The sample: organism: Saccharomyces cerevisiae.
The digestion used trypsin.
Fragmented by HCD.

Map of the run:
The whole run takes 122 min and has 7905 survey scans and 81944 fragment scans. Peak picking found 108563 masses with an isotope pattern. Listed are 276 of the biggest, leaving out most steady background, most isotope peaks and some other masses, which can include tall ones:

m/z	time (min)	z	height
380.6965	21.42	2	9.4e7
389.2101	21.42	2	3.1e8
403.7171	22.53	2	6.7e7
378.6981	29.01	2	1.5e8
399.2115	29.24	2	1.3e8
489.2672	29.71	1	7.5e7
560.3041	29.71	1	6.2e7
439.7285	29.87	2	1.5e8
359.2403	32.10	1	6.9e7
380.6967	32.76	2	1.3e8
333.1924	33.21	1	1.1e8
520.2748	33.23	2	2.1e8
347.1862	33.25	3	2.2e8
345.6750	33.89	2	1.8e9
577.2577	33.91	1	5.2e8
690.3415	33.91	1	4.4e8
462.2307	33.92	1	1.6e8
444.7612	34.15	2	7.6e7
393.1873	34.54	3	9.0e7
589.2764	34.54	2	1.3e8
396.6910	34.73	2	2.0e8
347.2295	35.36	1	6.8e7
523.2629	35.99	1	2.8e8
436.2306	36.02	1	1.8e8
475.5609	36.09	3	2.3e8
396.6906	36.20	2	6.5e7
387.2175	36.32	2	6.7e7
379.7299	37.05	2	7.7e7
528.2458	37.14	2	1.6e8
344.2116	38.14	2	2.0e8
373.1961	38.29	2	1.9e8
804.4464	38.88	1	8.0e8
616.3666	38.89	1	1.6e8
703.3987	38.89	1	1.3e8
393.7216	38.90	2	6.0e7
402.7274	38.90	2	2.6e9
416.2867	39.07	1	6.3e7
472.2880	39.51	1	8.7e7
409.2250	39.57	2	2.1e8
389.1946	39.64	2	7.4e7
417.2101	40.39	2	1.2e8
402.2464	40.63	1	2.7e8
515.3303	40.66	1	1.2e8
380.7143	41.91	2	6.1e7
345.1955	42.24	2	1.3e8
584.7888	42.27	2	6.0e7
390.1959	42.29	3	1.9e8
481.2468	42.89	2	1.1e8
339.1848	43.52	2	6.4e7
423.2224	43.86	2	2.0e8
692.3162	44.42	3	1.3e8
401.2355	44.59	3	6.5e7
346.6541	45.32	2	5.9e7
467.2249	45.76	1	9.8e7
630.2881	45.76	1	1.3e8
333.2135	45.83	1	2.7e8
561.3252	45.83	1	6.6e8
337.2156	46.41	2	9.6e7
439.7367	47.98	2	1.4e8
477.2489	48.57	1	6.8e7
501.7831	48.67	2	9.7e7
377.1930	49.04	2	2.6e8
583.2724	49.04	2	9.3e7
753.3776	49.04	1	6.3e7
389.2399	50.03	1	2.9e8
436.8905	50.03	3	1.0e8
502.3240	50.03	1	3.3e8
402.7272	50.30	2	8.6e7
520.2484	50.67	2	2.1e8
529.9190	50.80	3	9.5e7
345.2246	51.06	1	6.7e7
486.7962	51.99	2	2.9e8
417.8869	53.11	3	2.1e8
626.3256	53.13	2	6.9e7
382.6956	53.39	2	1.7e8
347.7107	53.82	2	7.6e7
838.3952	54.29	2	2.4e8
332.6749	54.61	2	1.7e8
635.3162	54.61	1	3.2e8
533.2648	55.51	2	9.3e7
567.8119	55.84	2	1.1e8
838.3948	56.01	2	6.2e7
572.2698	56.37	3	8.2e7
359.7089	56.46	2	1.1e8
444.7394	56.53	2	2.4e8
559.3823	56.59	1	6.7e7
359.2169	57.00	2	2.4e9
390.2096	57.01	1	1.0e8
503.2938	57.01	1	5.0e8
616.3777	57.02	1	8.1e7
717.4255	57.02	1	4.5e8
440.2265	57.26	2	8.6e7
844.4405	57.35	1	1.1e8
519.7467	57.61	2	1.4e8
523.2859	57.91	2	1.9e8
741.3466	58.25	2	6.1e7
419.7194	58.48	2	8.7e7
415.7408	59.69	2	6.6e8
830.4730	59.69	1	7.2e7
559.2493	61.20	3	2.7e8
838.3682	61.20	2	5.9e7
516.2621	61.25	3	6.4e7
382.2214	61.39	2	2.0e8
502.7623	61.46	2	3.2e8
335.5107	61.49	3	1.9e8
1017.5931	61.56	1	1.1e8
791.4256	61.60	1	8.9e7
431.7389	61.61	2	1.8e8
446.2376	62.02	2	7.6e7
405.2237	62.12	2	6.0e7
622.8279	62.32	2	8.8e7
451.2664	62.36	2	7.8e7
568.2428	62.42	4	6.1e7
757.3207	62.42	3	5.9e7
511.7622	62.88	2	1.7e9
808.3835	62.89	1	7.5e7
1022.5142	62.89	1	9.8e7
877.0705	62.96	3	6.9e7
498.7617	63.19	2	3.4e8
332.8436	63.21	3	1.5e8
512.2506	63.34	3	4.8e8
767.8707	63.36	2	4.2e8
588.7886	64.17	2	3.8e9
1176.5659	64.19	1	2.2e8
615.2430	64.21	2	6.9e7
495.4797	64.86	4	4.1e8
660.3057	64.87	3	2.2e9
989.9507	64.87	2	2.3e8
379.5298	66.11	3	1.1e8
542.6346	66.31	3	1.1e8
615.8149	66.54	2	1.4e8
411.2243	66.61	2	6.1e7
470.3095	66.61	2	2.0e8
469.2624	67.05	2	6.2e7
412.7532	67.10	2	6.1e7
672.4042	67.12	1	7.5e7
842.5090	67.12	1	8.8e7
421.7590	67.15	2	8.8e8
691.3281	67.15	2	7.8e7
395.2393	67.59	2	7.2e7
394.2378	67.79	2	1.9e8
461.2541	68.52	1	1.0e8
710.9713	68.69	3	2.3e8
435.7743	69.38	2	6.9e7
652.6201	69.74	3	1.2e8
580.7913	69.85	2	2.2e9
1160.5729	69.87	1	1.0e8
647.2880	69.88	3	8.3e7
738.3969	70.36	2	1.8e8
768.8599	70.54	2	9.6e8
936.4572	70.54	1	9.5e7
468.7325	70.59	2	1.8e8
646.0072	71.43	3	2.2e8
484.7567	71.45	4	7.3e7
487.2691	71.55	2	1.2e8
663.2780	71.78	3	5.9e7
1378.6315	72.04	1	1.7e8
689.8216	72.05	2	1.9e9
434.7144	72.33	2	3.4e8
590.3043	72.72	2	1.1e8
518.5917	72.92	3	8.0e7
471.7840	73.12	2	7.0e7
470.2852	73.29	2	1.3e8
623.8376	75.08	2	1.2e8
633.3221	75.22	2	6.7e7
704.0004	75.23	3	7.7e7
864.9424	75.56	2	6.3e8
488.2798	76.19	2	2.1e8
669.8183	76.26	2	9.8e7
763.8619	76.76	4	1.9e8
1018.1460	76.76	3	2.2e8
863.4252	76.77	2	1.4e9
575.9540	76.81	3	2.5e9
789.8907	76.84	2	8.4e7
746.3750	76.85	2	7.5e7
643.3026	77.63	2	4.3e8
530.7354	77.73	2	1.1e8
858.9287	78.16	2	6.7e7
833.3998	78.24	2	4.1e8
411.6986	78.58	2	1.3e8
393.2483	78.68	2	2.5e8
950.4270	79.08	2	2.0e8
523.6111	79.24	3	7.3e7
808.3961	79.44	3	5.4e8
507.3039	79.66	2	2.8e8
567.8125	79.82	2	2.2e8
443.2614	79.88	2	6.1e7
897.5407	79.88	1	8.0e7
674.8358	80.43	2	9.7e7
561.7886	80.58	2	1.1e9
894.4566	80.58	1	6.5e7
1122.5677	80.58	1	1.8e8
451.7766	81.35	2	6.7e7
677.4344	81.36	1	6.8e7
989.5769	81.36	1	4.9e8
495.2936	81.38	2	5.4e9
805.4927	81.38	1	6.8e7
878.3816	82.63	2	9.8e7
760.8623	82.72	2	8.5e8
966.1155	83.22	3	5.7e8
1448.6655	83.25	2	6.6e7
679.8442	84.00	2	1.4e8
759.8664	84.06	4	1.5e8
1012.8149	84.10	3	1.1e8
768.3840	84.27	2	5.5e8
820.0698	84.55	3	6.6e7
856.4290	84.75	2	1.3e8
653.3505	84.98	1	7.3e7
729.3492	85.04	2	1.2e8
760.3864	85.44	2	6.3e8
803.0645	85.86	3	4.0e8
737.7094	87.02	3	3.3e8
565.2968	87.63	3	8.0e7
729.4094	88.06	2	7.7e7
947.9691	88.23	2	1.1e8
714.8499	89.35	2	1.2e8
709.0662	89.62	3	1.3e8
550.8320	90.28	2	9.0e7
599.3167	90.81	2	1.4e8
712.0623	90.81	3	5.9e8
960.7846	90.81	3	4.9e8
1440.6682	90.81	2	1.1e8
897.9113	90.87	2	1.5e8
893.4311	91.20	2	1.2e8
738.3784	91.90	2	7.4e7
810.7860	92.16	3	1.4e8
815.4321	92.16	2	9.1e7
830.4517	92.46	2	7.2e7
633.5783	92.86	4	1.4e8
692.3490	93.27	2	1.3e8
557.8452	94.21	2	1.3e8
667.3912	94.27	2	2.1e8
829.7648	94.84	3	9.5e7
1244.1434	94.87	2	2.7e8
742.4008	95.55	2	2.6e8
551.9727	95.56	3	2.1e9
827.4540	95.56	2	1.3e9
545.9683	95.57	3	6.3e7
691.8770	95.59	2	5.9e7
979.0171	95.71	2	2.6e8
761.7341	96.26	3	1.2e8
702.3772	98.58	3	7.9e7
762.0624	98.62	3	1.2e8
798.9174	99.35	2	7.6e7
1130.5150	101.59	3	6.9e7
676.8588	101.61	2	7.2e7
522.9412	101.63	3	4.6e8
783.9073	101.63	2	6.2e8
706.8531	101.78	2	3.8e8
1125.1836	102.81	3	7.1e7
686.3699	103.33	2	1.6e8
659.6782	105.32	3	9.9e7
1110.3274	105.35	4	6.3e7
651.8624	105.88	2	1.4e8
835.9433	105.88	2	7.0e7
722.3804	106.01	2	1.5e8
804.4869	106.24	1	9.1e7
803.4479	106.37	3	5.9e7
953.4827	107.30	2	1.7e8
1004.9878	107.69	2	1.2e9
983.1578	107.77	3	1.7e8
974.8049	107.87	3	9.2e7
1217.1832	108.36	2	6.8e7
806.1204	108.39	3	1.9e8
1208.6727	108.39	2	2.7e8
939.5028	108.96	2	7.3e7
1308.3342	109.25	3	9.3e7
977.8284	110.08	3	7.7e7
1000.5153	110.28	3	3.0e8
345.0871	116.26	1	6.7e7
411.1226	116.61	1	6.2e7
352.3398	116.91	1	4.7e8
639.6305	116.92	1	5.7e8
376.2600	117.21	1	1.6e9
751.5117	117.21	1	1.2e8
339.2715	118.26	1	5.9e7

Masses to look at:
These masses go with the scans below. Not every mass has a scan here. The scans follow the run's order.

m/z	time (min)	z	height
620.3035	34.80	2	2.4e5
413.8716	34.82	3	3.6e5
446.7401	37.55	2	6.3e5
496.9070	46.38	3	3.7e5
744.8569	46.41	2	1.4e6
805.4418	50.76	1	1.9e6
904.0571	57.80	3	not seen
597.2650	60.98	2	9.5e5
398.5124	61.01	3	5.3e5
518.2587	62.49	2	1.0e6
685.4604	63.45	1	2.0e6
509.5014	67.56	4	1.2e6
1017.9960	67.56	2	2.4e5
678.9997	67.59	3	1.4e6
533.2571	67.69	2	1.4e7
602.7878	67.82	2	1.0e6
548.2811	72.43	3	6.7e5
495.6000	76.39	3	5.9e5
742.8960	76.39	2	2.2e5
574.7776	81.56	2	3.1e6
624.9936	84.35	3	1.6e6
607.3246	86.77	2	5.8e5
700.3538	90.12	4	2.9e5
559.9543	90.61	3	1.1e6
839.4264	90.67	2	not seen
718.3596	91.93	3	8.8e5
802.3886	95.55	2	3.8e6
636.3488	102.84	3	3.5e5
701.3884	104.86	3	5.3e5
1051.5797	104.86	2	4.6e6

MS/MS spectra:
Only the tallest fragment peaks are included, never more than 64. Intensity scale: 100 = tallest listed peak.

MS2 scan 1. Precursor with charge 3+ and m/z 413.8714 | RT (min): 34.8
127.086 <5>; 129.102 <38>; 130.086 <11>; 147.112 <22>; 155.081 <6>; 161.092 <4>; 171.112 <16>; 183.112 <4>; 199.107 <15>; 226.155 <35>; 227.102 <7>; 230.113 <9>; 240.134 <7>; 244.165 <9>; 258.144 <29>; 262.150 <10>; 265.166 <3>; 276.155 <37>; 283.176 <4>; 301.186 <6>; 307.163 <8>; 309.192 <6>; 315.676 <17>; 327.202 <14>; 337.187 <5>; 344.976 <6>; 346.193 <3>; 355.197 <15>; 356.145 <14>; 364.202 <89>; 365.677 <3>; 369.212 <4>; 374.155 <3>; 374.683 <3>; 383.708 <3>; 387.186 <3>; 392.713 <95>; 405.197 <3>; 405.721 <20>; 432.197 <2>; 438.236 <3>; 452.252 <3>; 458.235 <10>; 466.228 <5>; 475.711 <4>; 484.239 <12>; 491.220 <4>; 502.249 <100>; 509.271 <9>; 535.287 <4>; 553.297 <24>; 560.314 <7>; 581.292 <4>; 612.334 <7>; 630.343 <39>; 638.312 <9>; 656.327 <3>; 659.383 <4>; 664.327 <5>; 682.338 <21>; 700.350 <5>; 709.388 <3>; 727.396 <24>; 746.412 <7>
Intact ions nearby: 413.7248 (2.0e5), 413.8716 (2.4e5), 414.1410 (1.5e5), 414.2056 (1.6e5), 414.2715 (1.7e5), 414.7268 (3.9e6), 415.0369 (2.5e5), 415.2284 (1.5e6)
Peptide call: TSSSMSVGNNKK
Match confidence: probable
Peak identities: 129.102 is y_1-H2O, 147.112 is y_1, 130.086 is y_1-NH3, 746.412 is y_7, 560.314 is y_5, 161.092 is a_2, 659.383 is y_6

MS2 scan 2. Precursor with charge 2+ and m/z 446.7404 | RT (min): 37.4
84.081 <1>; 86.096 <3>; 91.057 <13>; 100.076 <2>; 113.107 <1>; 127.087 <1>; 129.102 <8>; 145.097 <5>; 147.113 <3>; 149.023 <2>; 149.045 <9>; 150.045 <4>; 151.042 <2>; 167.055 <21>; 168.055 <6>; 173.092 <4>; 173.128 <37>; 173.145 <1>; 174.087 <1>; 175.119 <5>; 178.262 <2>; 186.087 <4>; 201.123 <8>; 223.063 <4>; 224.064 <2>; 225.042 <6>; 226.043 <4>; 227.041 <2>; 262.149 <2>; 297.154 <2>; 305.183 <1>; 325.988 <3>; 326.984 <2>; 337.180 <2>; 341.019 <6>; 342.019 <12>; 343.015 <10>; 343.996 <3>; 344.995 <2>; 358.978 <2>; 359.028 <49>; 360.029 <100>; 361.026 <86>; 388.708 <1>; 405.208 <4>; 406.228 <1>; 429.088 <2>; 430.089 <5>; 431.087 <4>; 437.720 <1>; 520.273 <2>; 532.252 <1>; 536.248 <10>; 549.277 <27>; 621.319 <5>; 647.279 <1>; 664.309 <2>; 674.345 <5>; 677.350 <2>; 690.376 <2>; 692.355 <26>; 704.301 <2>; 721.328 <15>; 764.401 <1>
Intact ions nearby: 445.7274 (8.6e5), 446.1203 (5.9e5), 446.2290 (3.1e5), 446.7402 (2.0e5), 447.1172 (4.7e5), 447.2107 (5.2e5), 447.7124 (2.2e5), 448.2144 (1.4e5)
Peptide call: SIATNTGTK
Match confidence: confident
Peak identities: 173.128 is a_2, 692.355 is y_7, 201.123 is b_2, 129.102 is y_1-H2O, 674.345 is y_7-H2O, 621.319 is y_6, 86.096 is Imm-L/I, 147.113 is y_1, 520.273 is y_5, 406.228 is y_4, 84.081 is Imm-K-NH3, 305.183 is y_3

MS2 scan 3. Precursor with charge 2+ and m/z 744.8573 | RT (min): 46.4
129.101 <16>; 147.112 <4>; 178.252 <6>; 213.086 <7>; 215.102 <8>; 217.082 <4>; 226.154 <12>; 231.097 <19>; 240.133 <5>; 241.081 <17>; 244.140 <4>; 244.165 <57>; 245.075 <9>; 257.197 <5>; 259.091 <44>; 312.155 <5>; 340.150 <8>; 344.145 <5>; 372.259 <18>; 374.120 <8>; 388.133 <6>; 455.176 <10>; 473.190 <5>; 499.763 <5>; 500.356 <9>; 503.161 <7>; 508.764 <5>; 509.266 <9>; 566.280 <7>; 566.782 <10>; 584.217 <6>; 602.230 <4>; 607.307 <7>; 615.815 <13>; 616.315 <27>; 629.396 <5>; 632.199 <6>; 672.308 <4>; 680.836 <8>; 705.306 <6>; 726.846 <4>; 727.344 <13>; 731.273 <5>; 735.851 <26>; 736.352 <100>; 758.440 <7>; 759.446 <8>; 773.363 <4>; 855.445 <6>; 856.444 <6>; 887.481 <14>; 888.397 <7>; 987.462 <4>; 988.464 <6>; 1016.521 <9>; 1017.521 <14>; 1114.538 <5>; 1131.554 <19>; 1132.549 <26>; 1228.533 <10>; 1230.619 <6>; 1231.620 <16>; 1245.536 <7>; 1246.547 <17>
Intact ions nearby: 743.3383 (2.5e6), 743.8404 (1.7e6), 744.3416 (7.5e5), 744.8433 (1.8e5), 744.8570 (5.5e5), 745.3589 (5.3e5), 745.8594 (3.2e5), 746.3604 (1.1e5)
Peptide call: EEVDEEEEKKPK
Match confidence: confident
Peak identities: 244.165 is y_2, 259.091 is b_2, 1132.549 is y_9 isotope, 735.851 is parent-H2O++, 1131.554 is y_9, 231.097 is a_2, 372.259 is y_3, 241.081 is b_2-H2O, 129.101 is y_1-H2O, 887.481 is y_7, 615.815 is y_10++, 226.154 is y_2-H2O, 1228.533 is b_10-NH3, 455.176 is b_4-H2O, 566.782 is y_9++ isotope, 500.356 is y_4, 245.075 is internal DE, 1016.521 is y_8, 374.120 is internal DEE, 340.150 is b_3-H2O, 215.102 is internal VD, 1245.536 is b_10, 503.161 is internal DEEE, 758.440 is y_6, 566.280 is y_9++, 607.307 is y_10-NH3++, 584.217 is b_5-H2O, 1230.619 is y_10, 388.133 is internal EEE, 629.396 is y_5, 473.190 is b_4, 257.197 is internal KK, 508.764 is y_8++, 344.145 is internal EVD, 499.763 is y_8-H2O++, 731.273 is b_6, 602.230 is b_5, 147.112 is y_1, 217.082 is internal DE-CO

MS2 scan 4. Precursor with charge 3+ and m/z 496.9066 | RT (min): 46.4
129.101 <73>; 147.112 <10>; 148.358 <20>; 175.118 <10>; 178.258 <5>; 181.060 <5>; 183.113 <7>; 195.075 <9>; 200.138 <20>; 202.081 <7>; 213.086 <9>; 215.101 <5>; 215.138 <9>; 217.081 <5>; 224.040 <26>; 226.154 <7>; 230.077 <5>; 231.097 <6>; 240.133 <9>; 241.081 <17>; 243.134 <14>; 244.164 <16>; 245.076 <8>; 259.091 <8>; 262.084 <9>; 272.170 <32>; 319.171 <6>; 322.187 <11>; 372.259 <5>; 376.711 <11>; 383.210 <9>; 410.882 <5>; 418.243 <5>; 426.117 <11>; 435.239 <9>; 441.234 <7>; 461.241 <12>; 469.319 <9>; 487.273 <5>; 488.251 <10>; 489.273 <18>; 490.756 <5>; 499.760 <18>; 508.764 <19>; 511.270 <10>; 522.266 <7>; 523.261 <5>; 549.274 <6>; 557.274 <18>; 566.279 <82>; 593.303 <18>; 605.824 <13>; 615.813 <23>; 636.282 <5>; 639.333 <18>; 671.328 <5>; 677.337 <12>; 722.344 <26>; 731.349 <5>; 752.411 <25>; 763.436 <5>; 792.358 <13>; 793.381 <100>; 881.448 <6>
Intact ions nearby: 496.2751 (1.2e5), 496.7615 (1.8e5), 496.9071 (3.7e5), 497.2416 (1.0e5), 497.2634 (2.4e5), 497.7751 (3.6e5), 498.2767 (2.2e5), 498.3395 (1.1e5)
Same neutral mass as scan 3, in a different charge state and at about the same time. Shared peaks include scan 3's b_2, y_1, y_2, y_3, y_8++, y_9++ and y_10++.
Peptide call: EEVDEEEEKKPK
Match confidence: confident
Peak identities: 566.279 is y_9++, 129.101 is y_1-H2O, 615.813 is y_10++, 508.764 is y_8++, 499.760 is y_8-H2O++, 557.274 is y_9-H2O++, 241.081 is b_2-H2O, 244.164 is y_2, 147.112 is y_1, 435.239 is y_7-H2O++, 259.091 is b_2, 226.154 is y_2-H2O, 231.097 is a_2, 372.259 is y_3, 671.328 is y_11-H2O++

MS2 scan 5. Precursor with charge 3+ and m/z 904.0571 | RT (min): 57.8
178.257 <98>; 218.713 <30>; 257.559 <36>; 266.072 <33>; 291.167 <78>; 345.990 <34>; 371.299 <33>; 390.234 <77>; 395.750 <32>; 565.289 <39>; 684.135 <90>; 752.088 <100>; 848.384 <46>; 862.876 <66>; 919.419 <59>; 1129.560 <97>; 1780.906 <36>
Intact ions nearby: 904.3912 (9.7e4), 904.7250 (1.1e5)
Peptide call: unknown

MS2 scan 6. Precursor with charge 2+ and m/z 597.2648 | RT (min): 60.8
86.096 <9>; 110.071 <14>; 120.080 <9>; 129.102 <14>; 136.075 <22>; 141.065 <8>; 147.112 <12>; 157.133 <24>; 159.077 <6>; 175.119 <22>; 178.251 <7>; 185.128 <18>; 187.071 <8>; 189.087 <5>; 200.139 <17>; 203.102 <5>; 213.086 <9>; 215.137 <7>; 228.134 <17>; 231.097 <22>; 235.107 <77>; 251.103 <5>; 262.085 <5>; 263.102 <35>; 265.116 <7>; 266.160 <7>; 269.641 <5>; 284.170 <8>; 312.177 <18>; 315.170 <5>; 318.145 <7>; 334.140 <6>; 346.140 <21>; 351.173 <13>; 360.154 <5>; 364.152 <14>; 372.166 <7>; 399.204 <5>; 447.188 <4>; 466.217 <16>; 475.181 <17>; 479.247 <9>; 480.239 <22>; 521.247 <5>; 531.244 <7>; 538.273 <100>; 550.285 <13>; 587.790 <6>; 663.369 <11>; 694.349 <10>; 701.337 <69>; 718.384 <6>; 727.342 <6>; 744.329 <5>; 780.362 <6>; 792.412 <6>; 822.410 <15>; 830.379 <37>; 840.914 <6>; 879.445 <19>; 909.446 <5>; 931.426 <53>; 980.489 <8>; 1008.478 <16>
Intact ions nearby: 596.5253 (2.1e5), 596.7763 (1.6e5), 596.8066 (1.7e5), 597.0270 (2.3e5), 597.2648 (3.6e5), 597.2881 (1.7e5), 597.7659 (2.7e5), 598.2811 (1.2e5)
Peptide call: DFTEYPEHR
Match confidence: confident
Peak identities: 538.273 is y_4, 235.107 is a_2, 701.337 is y_5, 931.426 is y_7, 830.379 is y_6, 263.102 is b_2, 175.119 is y_1, 136.075 is Imm-Y, 231.097 is internal TE, 346.140 is b_3-H2O, 312.177 is y_2, 475.181 is b_4-H2O, 466.217 is y_7++, 364.152 is b_3, 110.071 is Imm-H, 351.173 is y_5++, 120.080 is Imm-F, 213.086 is internal TE-H2O, 531.244 is y_8-NH3++, 521.247 is y_4-NH3, 269.641 is y_4++, 203.102 is internal TE-CO

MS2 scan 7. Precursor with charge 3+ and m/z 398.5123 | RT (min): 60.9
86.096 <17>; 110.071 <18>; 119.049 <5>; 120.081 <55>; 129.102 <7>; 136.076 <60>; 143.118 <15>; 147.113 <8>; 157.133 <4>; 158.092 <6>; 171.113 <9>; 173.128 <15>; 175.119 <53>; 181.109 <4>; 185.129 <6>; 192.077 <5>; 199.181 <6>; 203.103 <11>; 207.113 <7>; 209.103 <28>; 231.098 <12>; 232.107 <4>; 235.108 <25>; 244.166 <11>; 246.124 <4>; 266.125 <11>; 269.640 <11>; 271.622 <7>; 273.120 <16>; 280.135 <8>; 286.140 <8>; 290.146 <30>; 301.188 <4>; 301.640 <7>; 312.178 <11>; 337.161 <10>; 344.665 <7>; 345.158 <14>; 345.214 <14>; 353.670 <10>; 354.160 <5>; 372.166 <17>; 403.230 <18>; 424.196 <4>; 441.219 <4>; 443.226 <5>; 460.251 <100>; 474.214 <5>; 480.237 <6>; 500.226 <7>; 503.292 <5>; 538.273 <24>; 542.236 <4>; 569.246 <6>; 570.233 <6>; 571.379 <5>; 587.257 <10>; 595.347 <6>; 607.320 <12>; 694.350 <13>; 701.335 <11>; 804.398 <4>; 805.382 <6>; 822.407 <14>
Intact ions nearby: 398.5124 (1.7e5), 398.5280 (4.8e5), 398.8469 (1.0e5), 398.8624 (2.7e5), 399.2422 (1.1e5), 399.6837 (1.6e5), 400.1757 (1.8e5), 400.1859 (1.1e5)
Same neutral mass as scan 6, at another charge and at about the same time. The peaks in common include scan 6's y_1, y_2, y_4, y_4++ and y_5.
Peptide call: DFTEYPEHR
Match confidence: confident
Peak identities: 136.076 is Imm-Y, 120.081 is Imm-F, 175.119 is y_1, 235.108 is a_2, 538.273 is y_4, 110.071 is Imm-H, 701.335 is y_5, 269.640 is y_4++, 312.178 is y_2, 158.092 is y_1-NH3, 424.196 is y_3-NH3, 441.219 is y_3

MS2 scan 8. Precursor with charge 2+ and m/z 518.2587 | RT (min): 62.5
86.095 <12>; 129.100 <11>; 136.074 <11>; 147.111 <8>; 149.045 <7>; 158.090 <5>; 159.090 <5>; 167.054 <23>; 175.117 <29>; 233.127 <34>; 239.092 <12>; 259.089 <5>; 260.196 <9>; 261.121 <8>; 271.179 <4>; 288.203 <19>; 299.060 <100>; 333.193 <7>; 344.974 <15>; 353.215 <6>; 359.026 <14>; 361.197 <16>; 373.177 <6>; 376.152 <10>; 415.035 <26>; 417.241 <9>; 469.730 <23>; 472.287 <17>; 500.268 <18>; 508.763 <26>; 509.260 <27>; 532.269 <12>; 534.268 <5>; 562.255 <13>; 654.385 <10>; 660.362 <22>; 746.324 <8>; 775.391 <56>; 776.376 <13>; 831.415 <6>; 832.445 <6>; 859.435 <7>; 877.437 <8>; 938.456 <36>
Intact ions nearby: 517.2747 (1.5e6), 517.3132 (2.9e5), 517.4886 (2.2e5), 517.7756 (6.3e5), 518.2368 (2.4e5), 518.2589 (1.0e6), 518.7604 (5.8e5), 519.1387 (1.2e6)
Peptide call: PYDKDEIR
Match confidence: confident
Peak identities: 775.391 is y_6, 938.456 is y_7, 233.127 is a_2, 175.117 is y_1, 509.260 is parent-H2O++, 469.730 is y_7++, 660.362 is y_5, 288.203 is y_2, 86.095 is Imm-L/I, 532.269 is y_4, 136.074 is Imm-Y, 376.152 is b_3, 417.241 is y_3, 261.121 is b_2, 158.090 is y_1-NH3, 271.179 is y_2-NH3

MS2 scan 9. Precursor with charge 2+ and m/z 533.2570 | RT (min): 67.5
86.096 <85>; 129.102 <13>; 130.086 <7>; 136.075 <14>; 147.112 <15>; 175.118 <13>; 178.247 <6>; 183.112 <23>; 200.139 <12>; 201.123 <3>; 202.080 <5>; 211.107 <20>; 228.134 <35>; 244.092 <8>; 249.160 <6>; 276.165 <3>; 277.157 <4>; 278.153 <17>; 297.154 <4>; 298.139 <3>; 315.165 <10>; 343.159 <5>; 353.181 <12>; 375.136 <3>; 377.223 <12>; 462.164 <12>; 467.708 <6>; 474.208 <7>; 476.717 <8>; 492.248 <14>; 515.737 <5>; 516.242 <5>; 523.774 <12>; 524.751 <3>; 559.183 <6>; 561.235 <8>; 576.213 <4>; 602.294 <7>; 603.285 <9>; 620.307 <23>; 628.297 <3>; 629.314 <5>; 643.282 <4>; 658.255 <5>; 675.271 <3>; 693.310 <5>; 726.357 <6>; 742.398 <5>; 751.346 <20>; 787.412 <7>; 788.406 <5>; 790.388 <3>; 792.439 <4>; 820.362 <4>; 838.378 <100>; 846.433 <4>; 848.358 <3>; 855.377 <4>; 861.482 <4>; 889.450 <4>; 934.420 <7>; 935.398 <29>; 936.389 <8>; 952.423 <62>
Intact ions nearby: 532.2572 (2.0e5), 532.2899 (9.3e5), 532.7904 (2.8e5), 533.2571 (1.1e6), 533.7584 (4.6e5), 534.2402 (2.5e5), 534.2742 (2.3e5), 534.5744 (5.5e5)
Peptide call: INSMQDVMK
Match confidence: confident
Peak identities: 838.378 is y_7, 86.096 is Imm-L/I, 952.423 is y_8, 228.134 is b_2, 935.398 is y_8-NH3, 620.307 is y_5, 211.107 is b_2-NH3, 751.346 is y_6, 278.153 is y_2, 147.112 is y_1, 492.248 is y_4, 129.102 is y_1-H2O, 200.139 is a_2, 462.164 is internal SMQD, 377.223 is y_3, 315.165 is b_3, 603.285 is y_5-NH3, 244.092 is internal QD, 476.717 is y_8++, 130.086 is y_1-NH3, 602.294 is y_5-H2O, 467.708 is y_8-H2O++, 202.080 is internal NS, 343.159 is internal QDV, 297.154 is b_3-H2O, 820.362 is y_7-H2O, 298.139 is b_3-NH3

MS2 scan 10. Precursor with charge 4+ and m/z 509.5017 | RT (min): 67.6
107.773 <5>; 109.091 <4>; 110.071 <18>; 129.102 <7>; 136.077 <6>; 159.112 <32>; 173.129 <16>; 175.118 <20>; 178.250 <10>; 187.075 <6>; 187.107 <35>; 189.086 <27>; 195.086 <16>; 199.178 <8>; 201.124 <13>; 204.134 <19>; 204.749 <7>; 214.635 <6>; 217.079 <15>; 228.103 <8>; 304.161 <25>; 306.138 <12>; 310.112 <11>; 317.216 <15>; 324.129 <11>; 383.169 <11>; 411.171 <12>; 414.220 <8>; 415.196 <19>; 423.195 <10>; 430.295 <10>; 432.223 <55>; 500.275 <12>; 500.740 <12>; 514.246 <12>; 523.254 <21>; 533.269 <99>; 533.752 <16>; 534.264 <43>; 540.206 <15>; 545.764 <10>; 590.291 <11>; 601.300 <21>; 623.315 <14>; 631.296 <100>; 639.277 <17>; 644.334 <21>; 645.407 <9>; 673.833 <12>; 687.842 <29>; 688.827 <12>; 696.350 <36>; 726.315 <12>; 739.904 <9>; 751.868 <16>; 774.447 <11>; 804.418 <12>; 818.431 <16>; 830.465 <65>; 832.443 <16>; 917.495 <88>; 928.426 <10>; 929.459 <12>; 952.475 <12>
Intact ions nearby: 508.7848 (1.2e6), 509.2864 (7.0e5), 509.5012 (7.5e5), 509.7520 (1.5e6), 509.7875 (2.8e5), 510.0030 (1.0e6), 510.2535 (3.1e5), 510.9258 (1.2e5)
Peptide call: SEGHEVSILHGDLQTQER
Match confidence: confident
Peak identities: 631.296 is b_12++, 533.269 is y_4, 432.223 is y_3, 187.107 is internal VS, 159.112 is internal VS-CO, 687.842 is b_13++, 189.086 is a_2, 304.161 is y_2, 175.118 is y_1, 415.196 is y_3-NH3, 110.071 is Imm-H, 639.277 is b_6, 533.752 is y_9-NH3++, 751.868 is b_14++, 173.129 is internal SI-CO, 217.079 is b_2, 540.206 is b_5, 201.124 is internal SI, 804.418 is y_14-NH3++, 952.475 is b_9, 726.315 is b_7, 324.129 is internal EGH, 590.291 is y_10-NH3++

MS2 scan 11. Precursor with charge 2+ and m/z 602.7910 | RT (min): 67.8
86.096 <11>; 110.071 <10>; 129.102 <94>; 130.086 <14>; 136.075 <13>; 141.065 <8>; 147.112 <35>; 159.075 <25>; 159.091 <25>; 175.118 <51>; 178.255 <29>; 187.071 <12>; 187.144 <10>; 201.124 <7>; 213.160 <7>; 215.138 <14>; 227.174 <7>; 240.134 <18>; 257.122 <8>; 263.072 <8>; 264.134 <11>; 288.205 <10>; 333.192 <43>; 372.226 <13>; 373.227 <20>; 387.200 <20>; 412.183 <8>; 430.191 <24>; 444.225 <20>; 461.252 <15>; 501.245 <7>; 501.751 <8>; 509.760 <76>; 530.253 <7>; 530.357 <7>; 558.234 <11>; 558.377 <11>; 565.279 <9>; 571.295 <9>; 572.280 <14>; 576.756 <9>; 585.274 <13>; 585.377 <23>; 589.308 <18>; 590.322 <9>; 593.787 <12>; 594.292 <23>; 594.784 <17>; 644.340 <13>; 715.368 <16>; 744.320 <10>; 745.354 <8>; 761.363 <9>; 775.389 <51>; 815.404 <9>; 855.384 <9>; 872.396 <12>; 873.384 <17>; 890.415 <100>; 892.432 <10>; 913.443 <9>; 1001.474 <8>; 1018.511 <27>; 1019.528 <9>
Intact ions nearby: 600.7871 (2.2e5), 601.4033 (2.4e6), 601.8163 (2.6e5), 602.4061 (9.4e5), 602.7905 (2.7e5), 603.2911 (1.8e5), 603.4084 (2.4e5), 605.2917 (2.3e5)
Peptide call: GEKDWQQWK
Match confidence: confident
Peak identities: 890.415 is y_6, 129.102 is y_1-H2O, 509.760 is y_7++, 775.389 is y_5, 333.192 is y_2, 147.112 is y_1, 1018.511 is y_7, 159.091 is Imm-W, 159.075 is a_2, 430.191 is b_4, 444.225 is y_3-NH3, 589.308 is y_4, 873.384 is y_6-NH3, 461.252 is y_3, 572.280 is y_4-NH3, 130.086 is y_1-NH3, 593.787 is parent-H2O++, 187.071 is b_2, 872.396 is b_7, 558.234 is internal DWQQ, 744.320 is b_6, 571.295 is y_4-H2O, 565.279 is y_8-H2O++, 501.751 is y_7-NH3++ isotope, 1001.474 is y_7-NH3, 257.122 is internal QQ, 412.183 is b_4-H2O, 501.245 is y_7-NH3++

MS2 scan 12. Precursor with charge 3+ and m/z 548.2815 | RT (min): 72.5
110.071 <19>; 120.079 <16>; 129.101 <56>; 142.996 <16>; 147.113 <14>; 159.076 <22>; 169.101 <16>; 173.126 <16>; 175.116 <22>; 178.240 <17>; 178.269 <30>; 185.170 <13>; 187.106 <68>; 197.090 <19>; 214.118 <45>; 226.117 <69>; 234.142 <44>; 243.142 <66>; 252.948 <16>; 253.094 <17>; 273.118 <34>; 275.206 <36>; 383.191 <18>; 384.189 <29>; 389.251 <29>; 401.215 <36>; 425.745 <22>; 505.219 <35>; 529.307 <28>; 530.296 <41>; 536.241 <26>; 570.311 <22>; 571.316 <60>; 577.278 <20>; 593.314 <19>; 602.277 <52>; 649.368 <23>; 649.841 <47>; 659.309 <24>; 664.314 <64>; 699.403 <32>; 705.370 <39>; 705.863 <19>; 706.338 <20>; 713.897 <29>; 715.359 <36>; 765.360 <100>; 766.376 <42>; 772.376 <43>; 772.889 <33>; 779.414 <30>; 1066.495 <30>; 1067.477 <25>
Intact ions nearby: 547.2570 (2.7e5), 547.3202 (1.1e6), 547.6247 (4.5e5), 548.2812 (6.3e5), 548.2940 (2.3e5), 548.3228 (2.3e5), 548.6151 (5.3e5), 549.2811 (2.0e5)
Peptide call: VNLLHDSVTSDDISK
Match confidence: confident
Peak identities: 765.360 is y_7, 664.314 is y_6, 129.101 is y_1-H2O, 602.277 is y_11++, 214.118 is b_2, 234.142 is y_2, 772.376 is y_14++, 715.359 is y_13++, 779.414 is b_7, 1066.495 is y_10, 577.278 is y_5, 110.071 is Imm-H, 197.090 is b_2-NH3, 383.191 is y_7++, 147.113 is y_1

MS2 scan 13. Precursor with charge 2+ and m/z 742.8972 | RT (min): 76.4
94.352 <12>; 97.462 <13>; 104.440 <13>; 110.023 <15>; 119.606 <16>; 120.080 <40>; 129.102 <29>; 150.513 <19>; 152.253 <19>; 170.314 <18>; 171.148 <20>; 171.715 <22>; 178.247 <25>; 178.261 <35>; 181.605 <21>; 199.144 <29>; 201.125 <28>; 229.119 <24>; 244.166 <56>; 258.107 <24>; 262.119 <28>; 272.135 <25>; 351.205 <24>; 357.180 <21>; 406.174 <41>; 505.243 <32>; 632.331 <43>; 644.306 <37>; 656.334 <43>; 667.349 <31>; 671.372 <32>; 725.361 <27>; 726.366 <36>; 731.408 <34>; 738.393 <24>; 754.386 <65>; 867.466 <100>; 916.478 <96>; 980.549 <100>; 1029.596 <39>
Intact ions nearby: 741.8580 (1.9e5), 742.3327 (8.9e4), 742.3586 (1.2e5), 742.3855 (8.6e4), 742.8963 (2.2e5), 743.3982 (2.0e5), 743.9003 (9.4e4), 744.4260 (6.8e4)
Peptide call: GSFNVILSHANTPK
Match confidence: probable
Peak identities: 980.549 is y_9, 867.466 is y_8, 754.386 is y_7, 244.166 is y_2, 406.174 is b_4, 120.080 is Imm-F, 731.408 is b_7, 505.243 is b_5, 667.349 is y_6, 129.102 is y_1-H2O

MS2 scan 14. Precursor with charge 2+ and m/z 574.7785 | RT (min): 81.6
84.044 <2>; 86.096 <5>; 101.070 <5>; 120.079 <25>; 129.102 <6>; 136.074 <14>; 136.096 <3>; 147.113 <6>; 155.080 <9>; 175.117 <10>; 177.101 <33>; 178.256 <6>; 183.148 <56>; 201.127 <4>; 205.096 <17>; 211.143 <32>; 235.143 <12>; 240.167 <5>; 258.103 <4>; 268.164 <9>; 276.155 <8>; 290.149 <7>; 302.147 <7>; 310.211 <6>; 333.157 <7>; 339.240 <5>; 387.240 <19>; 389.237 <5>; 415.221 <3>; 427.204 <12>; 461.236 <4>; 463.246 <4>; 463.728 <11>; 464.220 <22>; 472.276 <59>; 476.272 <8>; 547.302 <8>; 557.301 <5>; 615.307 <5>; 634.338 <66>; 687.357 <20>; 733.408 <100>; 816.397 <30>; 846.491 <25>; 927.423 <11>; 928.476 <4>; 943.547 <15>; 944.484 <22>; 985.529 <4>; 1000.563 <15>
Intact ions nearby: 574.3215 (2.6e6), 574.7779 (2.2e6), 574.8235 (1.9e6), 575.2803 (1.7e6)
Peptide call: GFQELFHDR
Match confidence: confident
Peak identities: 177.101 is a_2, 816.397 is y_6, 120.079 is Imm-F, 464.220 is y_7-NH3++, 687.357 is y_5, 205.096 is b_2, 427.204 is y_3, 927.423 is y_7-NH3, 463.728 is y_7-H2O++, 175.117 is y_1, 333.157 is b_3, 290.149 is y_2, 101.070 is Imm-Q, 86.096 is Imm-L/I, 84.044 is Imm-E-H2O

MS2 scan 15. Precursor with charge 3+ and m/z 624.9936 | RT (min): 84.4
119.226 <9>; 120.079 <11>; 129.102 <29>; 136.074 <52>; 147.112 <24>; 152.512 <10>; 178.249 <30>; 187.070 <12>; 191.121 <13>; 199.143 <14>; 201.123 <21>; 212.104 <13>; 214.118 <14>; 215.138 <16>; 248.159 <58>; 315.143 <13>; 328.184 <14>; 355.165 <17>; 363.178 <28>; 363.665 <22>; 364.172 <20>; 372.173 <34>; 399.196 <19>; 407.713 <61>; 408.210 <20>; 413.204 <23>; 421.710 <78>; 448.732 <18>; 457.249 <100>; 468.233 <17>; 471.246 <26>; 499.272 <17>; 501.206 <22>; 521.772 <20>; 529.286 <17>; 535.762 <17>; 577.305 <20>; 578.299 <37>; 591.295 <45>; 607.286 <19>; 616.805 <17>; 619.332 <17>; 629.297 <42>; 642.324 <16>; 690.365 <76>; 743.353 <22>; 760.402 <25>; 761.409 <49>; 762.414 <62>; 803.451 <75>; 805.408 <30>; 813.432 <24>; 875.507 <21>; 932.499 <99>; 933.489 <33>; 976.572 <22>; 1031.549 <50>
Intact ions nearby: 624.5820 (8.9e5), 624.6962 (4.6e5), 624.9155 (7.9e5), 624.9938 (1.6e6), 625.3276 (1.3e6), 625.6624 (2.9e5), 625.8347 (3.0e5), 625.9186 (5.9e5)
Peptide call: RNDDKNVVEIVVEDTK
Match confidence: confident
Peak identities: 932.499 is y_8, 421.710 is b_7++, 690.365 is y_6, 803.451 is y_7, 248.159 is y_2, 1031.549 is y_9, 591.295 is y_5, 629.297 is b_5, 372.173 is b_6++, 129.102 is y_1-H2O, 471.246 is b_8++, 147.112 is y_1, 743.353 is b_6, 501.206 is b_4, 363.665 is b_6-NH3++, 535.762 is b_9++, 328.184 is internal VVE

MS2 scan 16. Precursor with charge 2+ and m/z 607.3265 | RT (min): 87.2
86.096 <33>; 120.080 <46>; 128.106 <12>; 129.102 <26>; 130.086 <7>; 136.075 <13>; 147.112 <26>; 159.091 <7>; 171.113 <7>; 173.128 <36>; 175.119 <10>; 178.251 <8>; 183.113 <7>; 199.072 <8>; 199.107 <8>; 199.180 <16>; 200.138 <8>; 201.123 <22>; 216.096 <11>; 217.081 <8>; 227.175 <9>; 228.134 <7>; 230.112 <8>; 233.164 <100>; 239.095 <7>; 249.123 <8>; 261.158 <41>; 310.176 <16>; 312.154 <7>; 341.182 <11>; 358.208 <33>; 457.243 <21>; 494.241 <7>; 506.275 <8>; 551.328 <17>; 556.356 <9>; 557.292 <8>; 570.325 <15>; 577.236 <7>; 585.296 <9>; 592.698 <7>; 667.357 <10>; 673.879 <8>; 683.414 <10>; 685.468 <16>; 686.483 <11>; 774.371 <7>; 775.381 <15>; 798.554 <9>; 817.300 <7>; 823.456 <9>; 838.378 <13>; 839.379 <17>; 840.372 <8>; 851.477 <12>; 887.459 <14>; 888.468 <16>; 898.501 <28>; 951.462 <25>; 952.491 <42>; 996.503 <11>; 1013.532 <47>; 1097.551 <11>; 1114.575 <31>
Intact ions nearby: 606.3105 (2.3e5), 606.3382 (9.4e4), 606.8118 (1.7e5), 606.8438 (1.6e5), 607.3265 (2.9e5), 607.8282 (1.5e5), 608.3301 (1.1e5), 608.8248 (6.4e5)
Peptide call: VTDNTLLFYK
Match confidence: confident
Peak identities: 1013.532 is y_8, 120.080 is Imm-F, 173.128 is a_2, 86.096 is Imm-L/I, 1114.575 is y_9, 898.501 is y_7, 129.102 is y_1-H2O, 147.112 is y_1, 201.123 is b_2, 457.243 is y_3, 310.176 is y_2, 570.325 is y_4, 887.459 is b_8-NH3, 136.075 is Imm-Y, 1097.551 is y_9-NH3, 996.503 is y_8-NH3, 683.414 is y_5, 183.113 is b_2-H2O, 130.086 is y_1-NH3

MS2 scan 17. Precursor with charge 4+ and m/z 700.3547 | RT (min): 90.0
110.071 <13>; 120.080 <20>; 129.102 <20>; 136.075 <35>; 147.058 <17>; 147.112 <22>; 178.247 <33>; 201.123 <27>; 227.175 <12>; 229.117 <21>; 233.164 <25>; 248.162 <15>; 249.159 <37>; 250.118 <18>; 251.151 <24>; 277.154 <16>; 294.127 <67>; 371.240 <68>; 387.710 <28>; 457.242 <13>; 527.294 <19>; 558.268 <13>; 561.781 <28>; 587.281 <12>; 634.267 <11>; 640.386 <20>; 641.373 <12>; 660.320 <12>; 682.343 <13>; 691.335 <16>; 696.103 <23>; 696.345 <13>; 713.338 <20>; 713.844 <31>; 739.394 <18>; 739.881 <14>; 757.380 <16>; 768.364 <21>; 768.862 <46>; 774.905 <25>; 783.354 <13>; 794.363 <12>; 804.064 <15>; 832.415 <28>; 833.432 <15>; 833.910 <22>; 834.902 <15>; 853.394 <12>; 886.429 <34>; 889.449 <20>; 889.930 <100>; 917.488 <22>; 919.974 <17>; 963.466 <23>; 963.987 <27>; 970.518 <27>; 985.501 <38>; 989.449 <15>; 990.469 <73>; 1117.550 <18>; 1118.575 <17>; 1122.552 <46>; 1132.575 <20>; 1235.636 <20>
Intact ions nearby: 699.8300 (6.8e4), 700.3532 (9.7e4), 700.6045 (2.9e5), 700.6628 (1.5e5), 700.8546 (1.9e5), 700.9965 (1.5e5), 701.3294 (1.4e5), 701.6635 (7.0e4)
Peptide call: LYLHLYNTNLQNGHDLDFHELTK
Match confidence: confident
Peak identities: 889.930 is b_15-H2O++, 768.862 is y_13-NH3++, 985.501 is y_8-NH3, 249.159 is a_2, 136.075 is Imm-Y, 713.844 is y_12++ isotope, 832.415 is b_14-H2O++, 387.710 is y_6++, 917.488 is b_7, 833.910 is y_14++, 147.112 is y_1, 768.364 is y_13-H2O++, 129.102 is y_1-H2O, 889.449 is y_7, 120.080 is Imm-F, 640.386 is b_5, 713.338 is y_12++, 1132.575 is b_9, 527.294 is b_4, 1117.550 is y_9, 757.380 is y_6-NH3, 277.154 is b_2, 248.162 is y_2, 110.071 is Imm-H, 457.242 is internal TNLQ

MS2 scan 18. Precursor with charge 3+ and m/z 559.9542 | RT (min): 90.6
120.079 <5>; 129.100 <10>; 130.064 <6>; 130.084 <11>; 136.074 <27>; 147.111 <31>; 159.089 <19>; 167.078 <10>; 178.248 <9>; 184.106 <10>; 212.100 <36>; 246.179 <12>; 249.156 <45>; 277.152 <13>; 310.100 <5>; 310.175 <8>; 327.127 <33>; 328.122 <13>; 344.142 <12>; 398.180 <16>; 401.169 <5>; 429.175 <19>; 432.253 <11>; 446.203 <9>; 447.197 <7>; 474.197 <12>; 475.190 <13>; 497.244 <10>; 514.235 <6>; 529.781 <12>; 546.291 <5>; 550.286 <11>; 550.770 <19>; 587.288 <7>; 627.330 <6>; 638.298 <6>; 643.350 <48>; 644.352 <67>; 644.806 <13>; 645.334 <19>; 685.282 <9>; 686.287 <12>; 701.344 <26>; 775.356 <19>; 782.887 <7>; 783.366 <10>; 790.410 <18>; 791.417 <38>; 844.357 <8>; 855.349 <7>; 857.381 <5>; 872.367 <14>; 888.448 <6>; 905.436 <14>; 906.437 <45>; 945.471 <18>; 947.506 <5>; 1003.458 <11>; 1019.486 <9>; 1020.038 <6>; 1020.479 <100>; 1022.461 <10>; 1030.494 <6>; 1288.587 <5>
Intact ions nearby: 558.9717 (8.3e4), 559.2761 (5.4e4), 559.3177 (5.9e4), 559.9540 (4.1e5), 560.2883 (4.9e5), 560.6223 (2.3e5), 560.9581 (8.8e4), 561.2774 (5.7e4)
Peptide call: LYLDDLGLHNDVYK
Match confidence: confident
Peak identities: 249.156 is a_2, 147.111 is y_1, 136.074 is Imm-Y, 701.344 is y_12++, 775.356 is y_6, 945.471 is y_8, 790.410 is b_7, 277.152 is b_2, 644.806 is y_11++, 529.781 is y_9++, 344.142 is internal LDD, 130.084 is y_1-NH3, 129.100 is y_1-H2O, 310.175 is y_2, 587.288 is y_10++, 782.887 is y_13++, 888.448 is y_7, 638.298 is y_5, 1288.587 is y_11

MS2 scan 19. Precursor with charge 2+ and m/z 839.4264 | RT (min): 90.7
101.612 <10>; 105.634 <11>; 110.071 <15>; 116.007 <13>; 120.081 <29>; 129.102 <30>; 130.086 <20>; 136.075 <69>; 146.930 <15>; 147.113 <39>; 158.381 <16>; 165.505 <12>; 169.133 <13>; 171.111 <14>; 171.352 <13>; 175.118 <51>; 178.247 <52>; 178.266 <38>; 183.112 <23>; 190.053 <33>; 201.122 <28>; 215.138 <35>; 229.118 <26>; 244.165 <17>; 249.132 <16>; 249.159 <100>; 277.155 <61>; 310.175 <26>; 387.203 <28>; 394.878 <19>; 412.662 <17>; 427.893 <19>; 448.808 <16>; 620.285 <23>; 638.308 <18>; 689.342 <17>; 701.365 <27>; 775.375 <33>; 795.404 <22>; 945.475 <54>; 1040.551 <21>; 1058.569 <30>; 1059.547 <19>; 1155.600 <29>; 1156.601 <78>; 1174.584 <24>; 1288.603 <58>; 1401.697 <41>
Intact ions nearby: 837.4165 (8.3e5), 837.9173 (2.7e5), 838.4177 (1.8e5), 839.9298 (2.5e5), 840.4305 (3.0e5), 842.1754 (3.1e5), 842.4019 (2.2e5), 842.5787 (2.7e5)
The same neutral mass as scan 18, at another charge and at about the same time. The peaks in common include that scan's b_2, y_1, y_2, y_5, y_6, y_8 and y_11.
Peptide call: LYLDDLGLHNDVYK
Match confidence: confident
Peak identities: 249.159 is a_2, 136.075 is Imm-Y, 277.155 is b_2, 1288.603 is y_11, 945.475 is y_8, 1401.697 is y_12, 147.113 is y_1, 775.375 is y_6, 1058.569 is y_9, 129.102 is y_1-H2O, 1155.600 is y_10-H2O, 201.122 is internal LD-CO, 701.365 is y_12++, 229.118 is internal LD, 310.175 is y_2, 620.285 is b_5, 1040.551 is b_9, 130.086 is y_1-NH3, 638.308 is y_5, 110.071 is Imm-H, 171.111 is internal LG

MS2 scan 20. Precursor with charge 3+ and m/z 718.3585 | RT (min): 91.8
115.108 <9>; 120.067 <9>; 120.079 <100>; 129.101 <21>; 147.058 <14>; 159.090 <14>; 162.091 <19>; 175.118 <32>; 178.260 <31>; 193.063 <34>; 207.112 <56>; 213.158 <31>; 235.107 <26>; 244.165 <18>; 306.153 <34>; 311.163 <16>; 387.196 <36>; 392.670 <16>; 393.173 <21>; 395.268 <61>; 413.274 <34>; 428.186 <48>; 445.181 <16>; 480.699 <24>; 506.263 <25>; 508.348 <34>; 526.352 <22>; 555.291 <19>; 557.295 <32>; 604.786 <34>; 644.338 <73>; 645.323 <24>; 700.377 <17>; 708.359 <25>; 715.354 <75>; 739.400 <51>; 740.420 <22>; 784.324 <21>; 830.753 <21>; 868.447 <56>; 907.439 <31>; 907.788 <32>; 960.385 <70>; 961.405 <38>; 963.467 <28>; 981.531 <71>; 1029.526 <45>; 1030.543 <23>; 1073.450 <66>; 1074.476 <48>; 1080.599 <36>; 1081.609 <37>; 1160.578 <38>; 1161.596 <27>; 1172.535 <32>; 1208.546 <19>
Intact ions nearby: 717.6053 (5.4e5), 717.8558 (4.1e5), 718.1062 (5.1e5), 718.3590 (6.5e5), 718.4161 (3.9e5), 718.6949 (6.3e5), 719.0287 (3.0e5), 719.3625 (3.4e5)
Peptide call: RADEENC[+71.0371]AIVLEAIAEHAK
Match confidence: probable
Peak identities: 981.531 is y_9, 960.385 is b_8, 1073.450 is b_9, 868.447 is y_8, 739.400 is y_7, 1081.609 is y_10 isotope, 1080.599 is y_10, 1172.535 is b_10, 963.467 is y_17++, 480.699 is b_8++, 129.101 is y_1-H2O, 555.291 is y_5, 445.181 is b_7++

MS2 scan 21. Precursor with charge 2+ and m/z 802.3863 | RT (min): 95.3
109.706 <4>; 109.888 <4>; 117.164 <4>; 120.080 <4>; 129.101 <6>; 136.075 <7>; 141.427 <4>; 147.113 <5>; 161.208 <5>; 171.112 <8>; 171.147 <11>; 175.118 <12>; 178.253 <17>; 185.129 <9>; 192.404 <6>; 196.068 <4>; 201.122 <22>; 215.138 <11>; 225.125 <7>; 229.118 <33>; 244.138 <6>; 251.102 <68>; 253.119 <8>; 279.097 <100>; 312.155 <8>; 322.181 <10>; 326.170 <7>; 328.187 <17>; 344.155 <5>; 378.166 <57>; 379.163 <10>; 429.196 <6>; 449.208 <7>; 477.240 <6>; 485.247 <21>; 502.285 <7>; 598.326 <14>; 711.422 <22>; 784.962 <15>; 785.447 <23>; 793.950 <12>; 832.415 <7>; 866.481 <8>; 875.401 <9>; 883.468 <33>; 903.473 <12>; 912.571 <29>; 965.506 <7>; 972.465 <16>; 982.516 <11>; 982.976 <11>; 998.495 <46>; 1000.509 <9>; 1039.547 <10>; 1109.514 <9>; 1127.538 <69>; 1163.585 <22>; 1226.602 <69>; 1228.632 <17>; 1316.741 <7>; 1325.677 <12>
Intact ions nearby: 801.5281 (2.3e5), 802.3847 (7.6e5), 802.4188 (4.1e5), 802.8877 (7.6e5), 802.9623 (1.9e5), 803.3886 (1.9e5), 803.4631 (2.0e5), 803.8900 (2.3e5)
Peptide call: DYVVEDGDIIYFR
Match confidence: confident
Peak identities: 279.097 is b_2, 1127.538 is y_9, 1226.602 is y_10, 251.102 is a_2, 378.166 is b_3, 998.495 is y_8, 229.118 is internal VE, 883.468 is y_7, 201.122 is internal VE-CO, 711.422 is y_5, 485.247 is y_3, 328.187 is internal VVE, 598.326 is y_4, 1325.677 is y_11, 175.118 is y_1, 322.181 is y_2, 1109.514 is y_9-H2O, 136.075 is Imm-Y, 477.240 is b_4, 120.080 is Imm-F

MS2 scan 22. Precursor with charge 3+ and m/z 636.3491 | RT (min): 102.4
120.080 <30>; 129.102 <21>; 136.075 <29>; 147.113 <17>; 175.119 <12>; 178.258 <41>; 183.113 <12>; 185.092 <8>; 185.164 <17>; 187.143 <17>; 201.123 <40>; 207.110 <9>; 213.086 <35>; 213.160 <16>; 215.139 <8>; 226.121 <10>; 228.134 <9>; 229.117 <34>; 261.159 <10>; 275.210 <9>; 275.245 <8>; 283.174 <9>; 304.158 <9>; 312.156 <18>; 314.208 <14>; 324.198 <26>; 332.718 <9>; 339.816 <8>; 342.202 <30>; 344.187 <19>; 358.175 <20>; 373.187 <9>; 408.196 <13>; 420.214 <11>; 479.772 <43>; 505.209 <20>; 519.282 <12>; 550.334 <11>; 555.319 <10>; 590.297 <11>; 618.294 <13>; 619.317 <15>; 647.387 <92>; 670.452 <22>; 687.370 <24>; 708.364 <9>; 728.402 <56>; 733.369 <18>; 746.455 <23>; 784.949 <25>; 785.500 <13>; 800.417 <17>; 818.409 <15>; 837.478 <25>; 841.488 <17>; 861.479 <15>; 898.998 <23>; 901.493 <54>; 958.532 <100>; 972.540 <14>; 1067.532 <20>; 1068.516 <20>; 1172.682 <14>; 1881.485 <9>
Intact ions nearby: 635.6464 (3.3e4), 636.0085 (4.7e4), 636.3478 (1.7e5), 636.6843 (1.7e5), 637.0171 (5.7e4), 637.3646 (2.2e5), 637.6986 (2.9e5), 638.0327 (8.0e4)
Peptide call: EVFM(ox)LVTLPDVPGAFKK
Match confidence: confident
Peak identities: 958.532 is y_9, 647.387 is y_6, 479.772 is y_9++, 201.123 is a_2, 229.117 is b_2, 120.080 is Imm-F, 324.198 is y_6++, 746.455 is y_7, 129.102 is y_1-H2O, 505.209 is b_4-H2O, 358.175 is b_3-H2O, 312.156 is internal PDV, 147.113 is y_1, 861.479 is y_8, 818.409 is b_7-H2O, 1172.682 is y_11, 314.208 is internal LVT, 408.196 is internal FM(ox)L, 618.294 is b_5-H2O, 550.334 is y_5, 226.121 is internal PGA, 275.210 is y_2, 373.187 is internal PGAF

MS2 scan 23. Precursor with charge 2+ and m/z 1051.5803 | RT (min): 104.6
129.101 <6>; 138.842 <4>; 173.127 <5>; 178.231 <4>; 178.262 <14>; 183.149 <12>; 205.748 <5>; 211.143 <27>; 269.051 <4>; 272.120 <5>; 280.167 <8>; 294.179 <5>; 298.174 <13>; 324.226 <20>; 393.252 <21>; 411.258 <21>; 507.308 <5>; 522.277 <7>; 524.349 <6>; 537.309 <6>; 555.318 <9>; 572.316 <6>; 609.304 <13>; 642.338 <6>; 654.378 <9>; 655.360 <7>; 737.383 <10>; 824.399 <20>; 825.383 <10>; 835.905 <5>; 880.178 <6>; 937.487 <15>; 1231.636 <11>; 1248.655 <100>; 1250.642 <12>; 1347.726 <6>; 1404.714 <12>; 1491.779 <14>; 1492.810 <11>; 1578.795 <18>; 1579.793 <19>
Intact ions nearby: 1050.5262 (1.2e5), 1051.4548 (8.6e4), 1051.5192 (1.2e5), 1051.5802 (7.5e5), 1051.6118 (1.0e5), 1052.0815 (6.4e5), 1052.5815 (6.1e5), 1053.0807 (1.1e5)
Peptide call: SLPLLSSGVPTIISQSNFNK
Match confidence: confident
Peak identities: 1248.655 is y_11, 211.143 is internal LP, 393.252 is b_4-H2O, 411.258 is b_4, 824.399 is y_7, 324.226 is internal LPL, 1579.793 is y_15 isotope, 1578.795 is y_15, 937.487 is y_8, 1491.779 is y_14, 298.174 is b_3, 609.304 is y_5, 183.149 is internal LP-CO, 1231.636 is y_11-NH3, 737.383 is y_14-H2O++, 280.167 is b_3-H2O, 522.277 is y_4, 524.349 is b_5, 1347.726 is y_12, 129.101 is y_1-H2O, 173.127 is a_2

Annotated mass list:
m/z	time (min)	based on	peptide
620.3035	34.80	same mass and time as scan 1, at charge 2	TSSSMSVGNNKK
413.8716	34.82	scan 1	TSSSMSVGNNKK
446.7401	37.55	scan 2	SIATNTGTK
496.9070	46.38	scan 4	EEVDEEEEKKPK
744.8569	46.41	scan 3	EEVDEEEEKKPK
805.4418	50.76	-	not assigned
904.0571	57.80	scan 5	not assigned
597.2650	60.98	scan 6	DFTEYPEHR
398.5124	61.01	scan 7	DFTEYPEHR
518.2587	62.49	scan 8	PYDKDEIR
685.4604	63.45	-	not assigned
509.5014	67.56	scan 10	SEGHEVSILHGDLQTQER
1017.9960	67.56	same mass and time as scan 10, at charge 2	SEGHEVSILHGDLQTQER
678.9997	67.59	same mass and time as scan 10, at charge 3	SEGHEVSILHGDLQTQER
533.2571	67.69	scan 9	INSMQDVMK
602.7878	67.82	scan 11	GEKDWQQWK
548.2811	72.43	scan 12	VNLLHDSVTSDDISK
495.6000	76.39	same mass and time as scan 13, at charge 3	GSFNVILSHANTPK
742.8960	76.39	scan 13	GSFNVILSHANTPK
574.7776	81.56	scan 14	GFQELFHDR
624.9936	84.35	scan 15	RNDDKNVVEIVVEDTK
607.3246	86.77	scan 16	VTDNTLLFYK
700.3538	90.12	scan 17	LYLHLYNTNLQNGHDLDFHELTK
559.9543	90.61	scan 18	LYLDDLGLHNDVYK
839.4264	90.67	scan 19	LYLDDLGLHNDVYK
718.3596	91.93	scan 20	RADEENC[+71.0371]AIVLEAIAEHAK
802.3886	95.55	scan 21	DYVVEDGDIIYFR
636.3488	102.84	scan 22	EVFM(ox)LVTLPDVPGAFKK
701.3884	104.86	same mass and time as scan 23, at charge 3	SLPLLSSGVPTIISQSNFNK
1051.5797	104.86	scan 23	SLPLLSSGVPTIISQSNFNK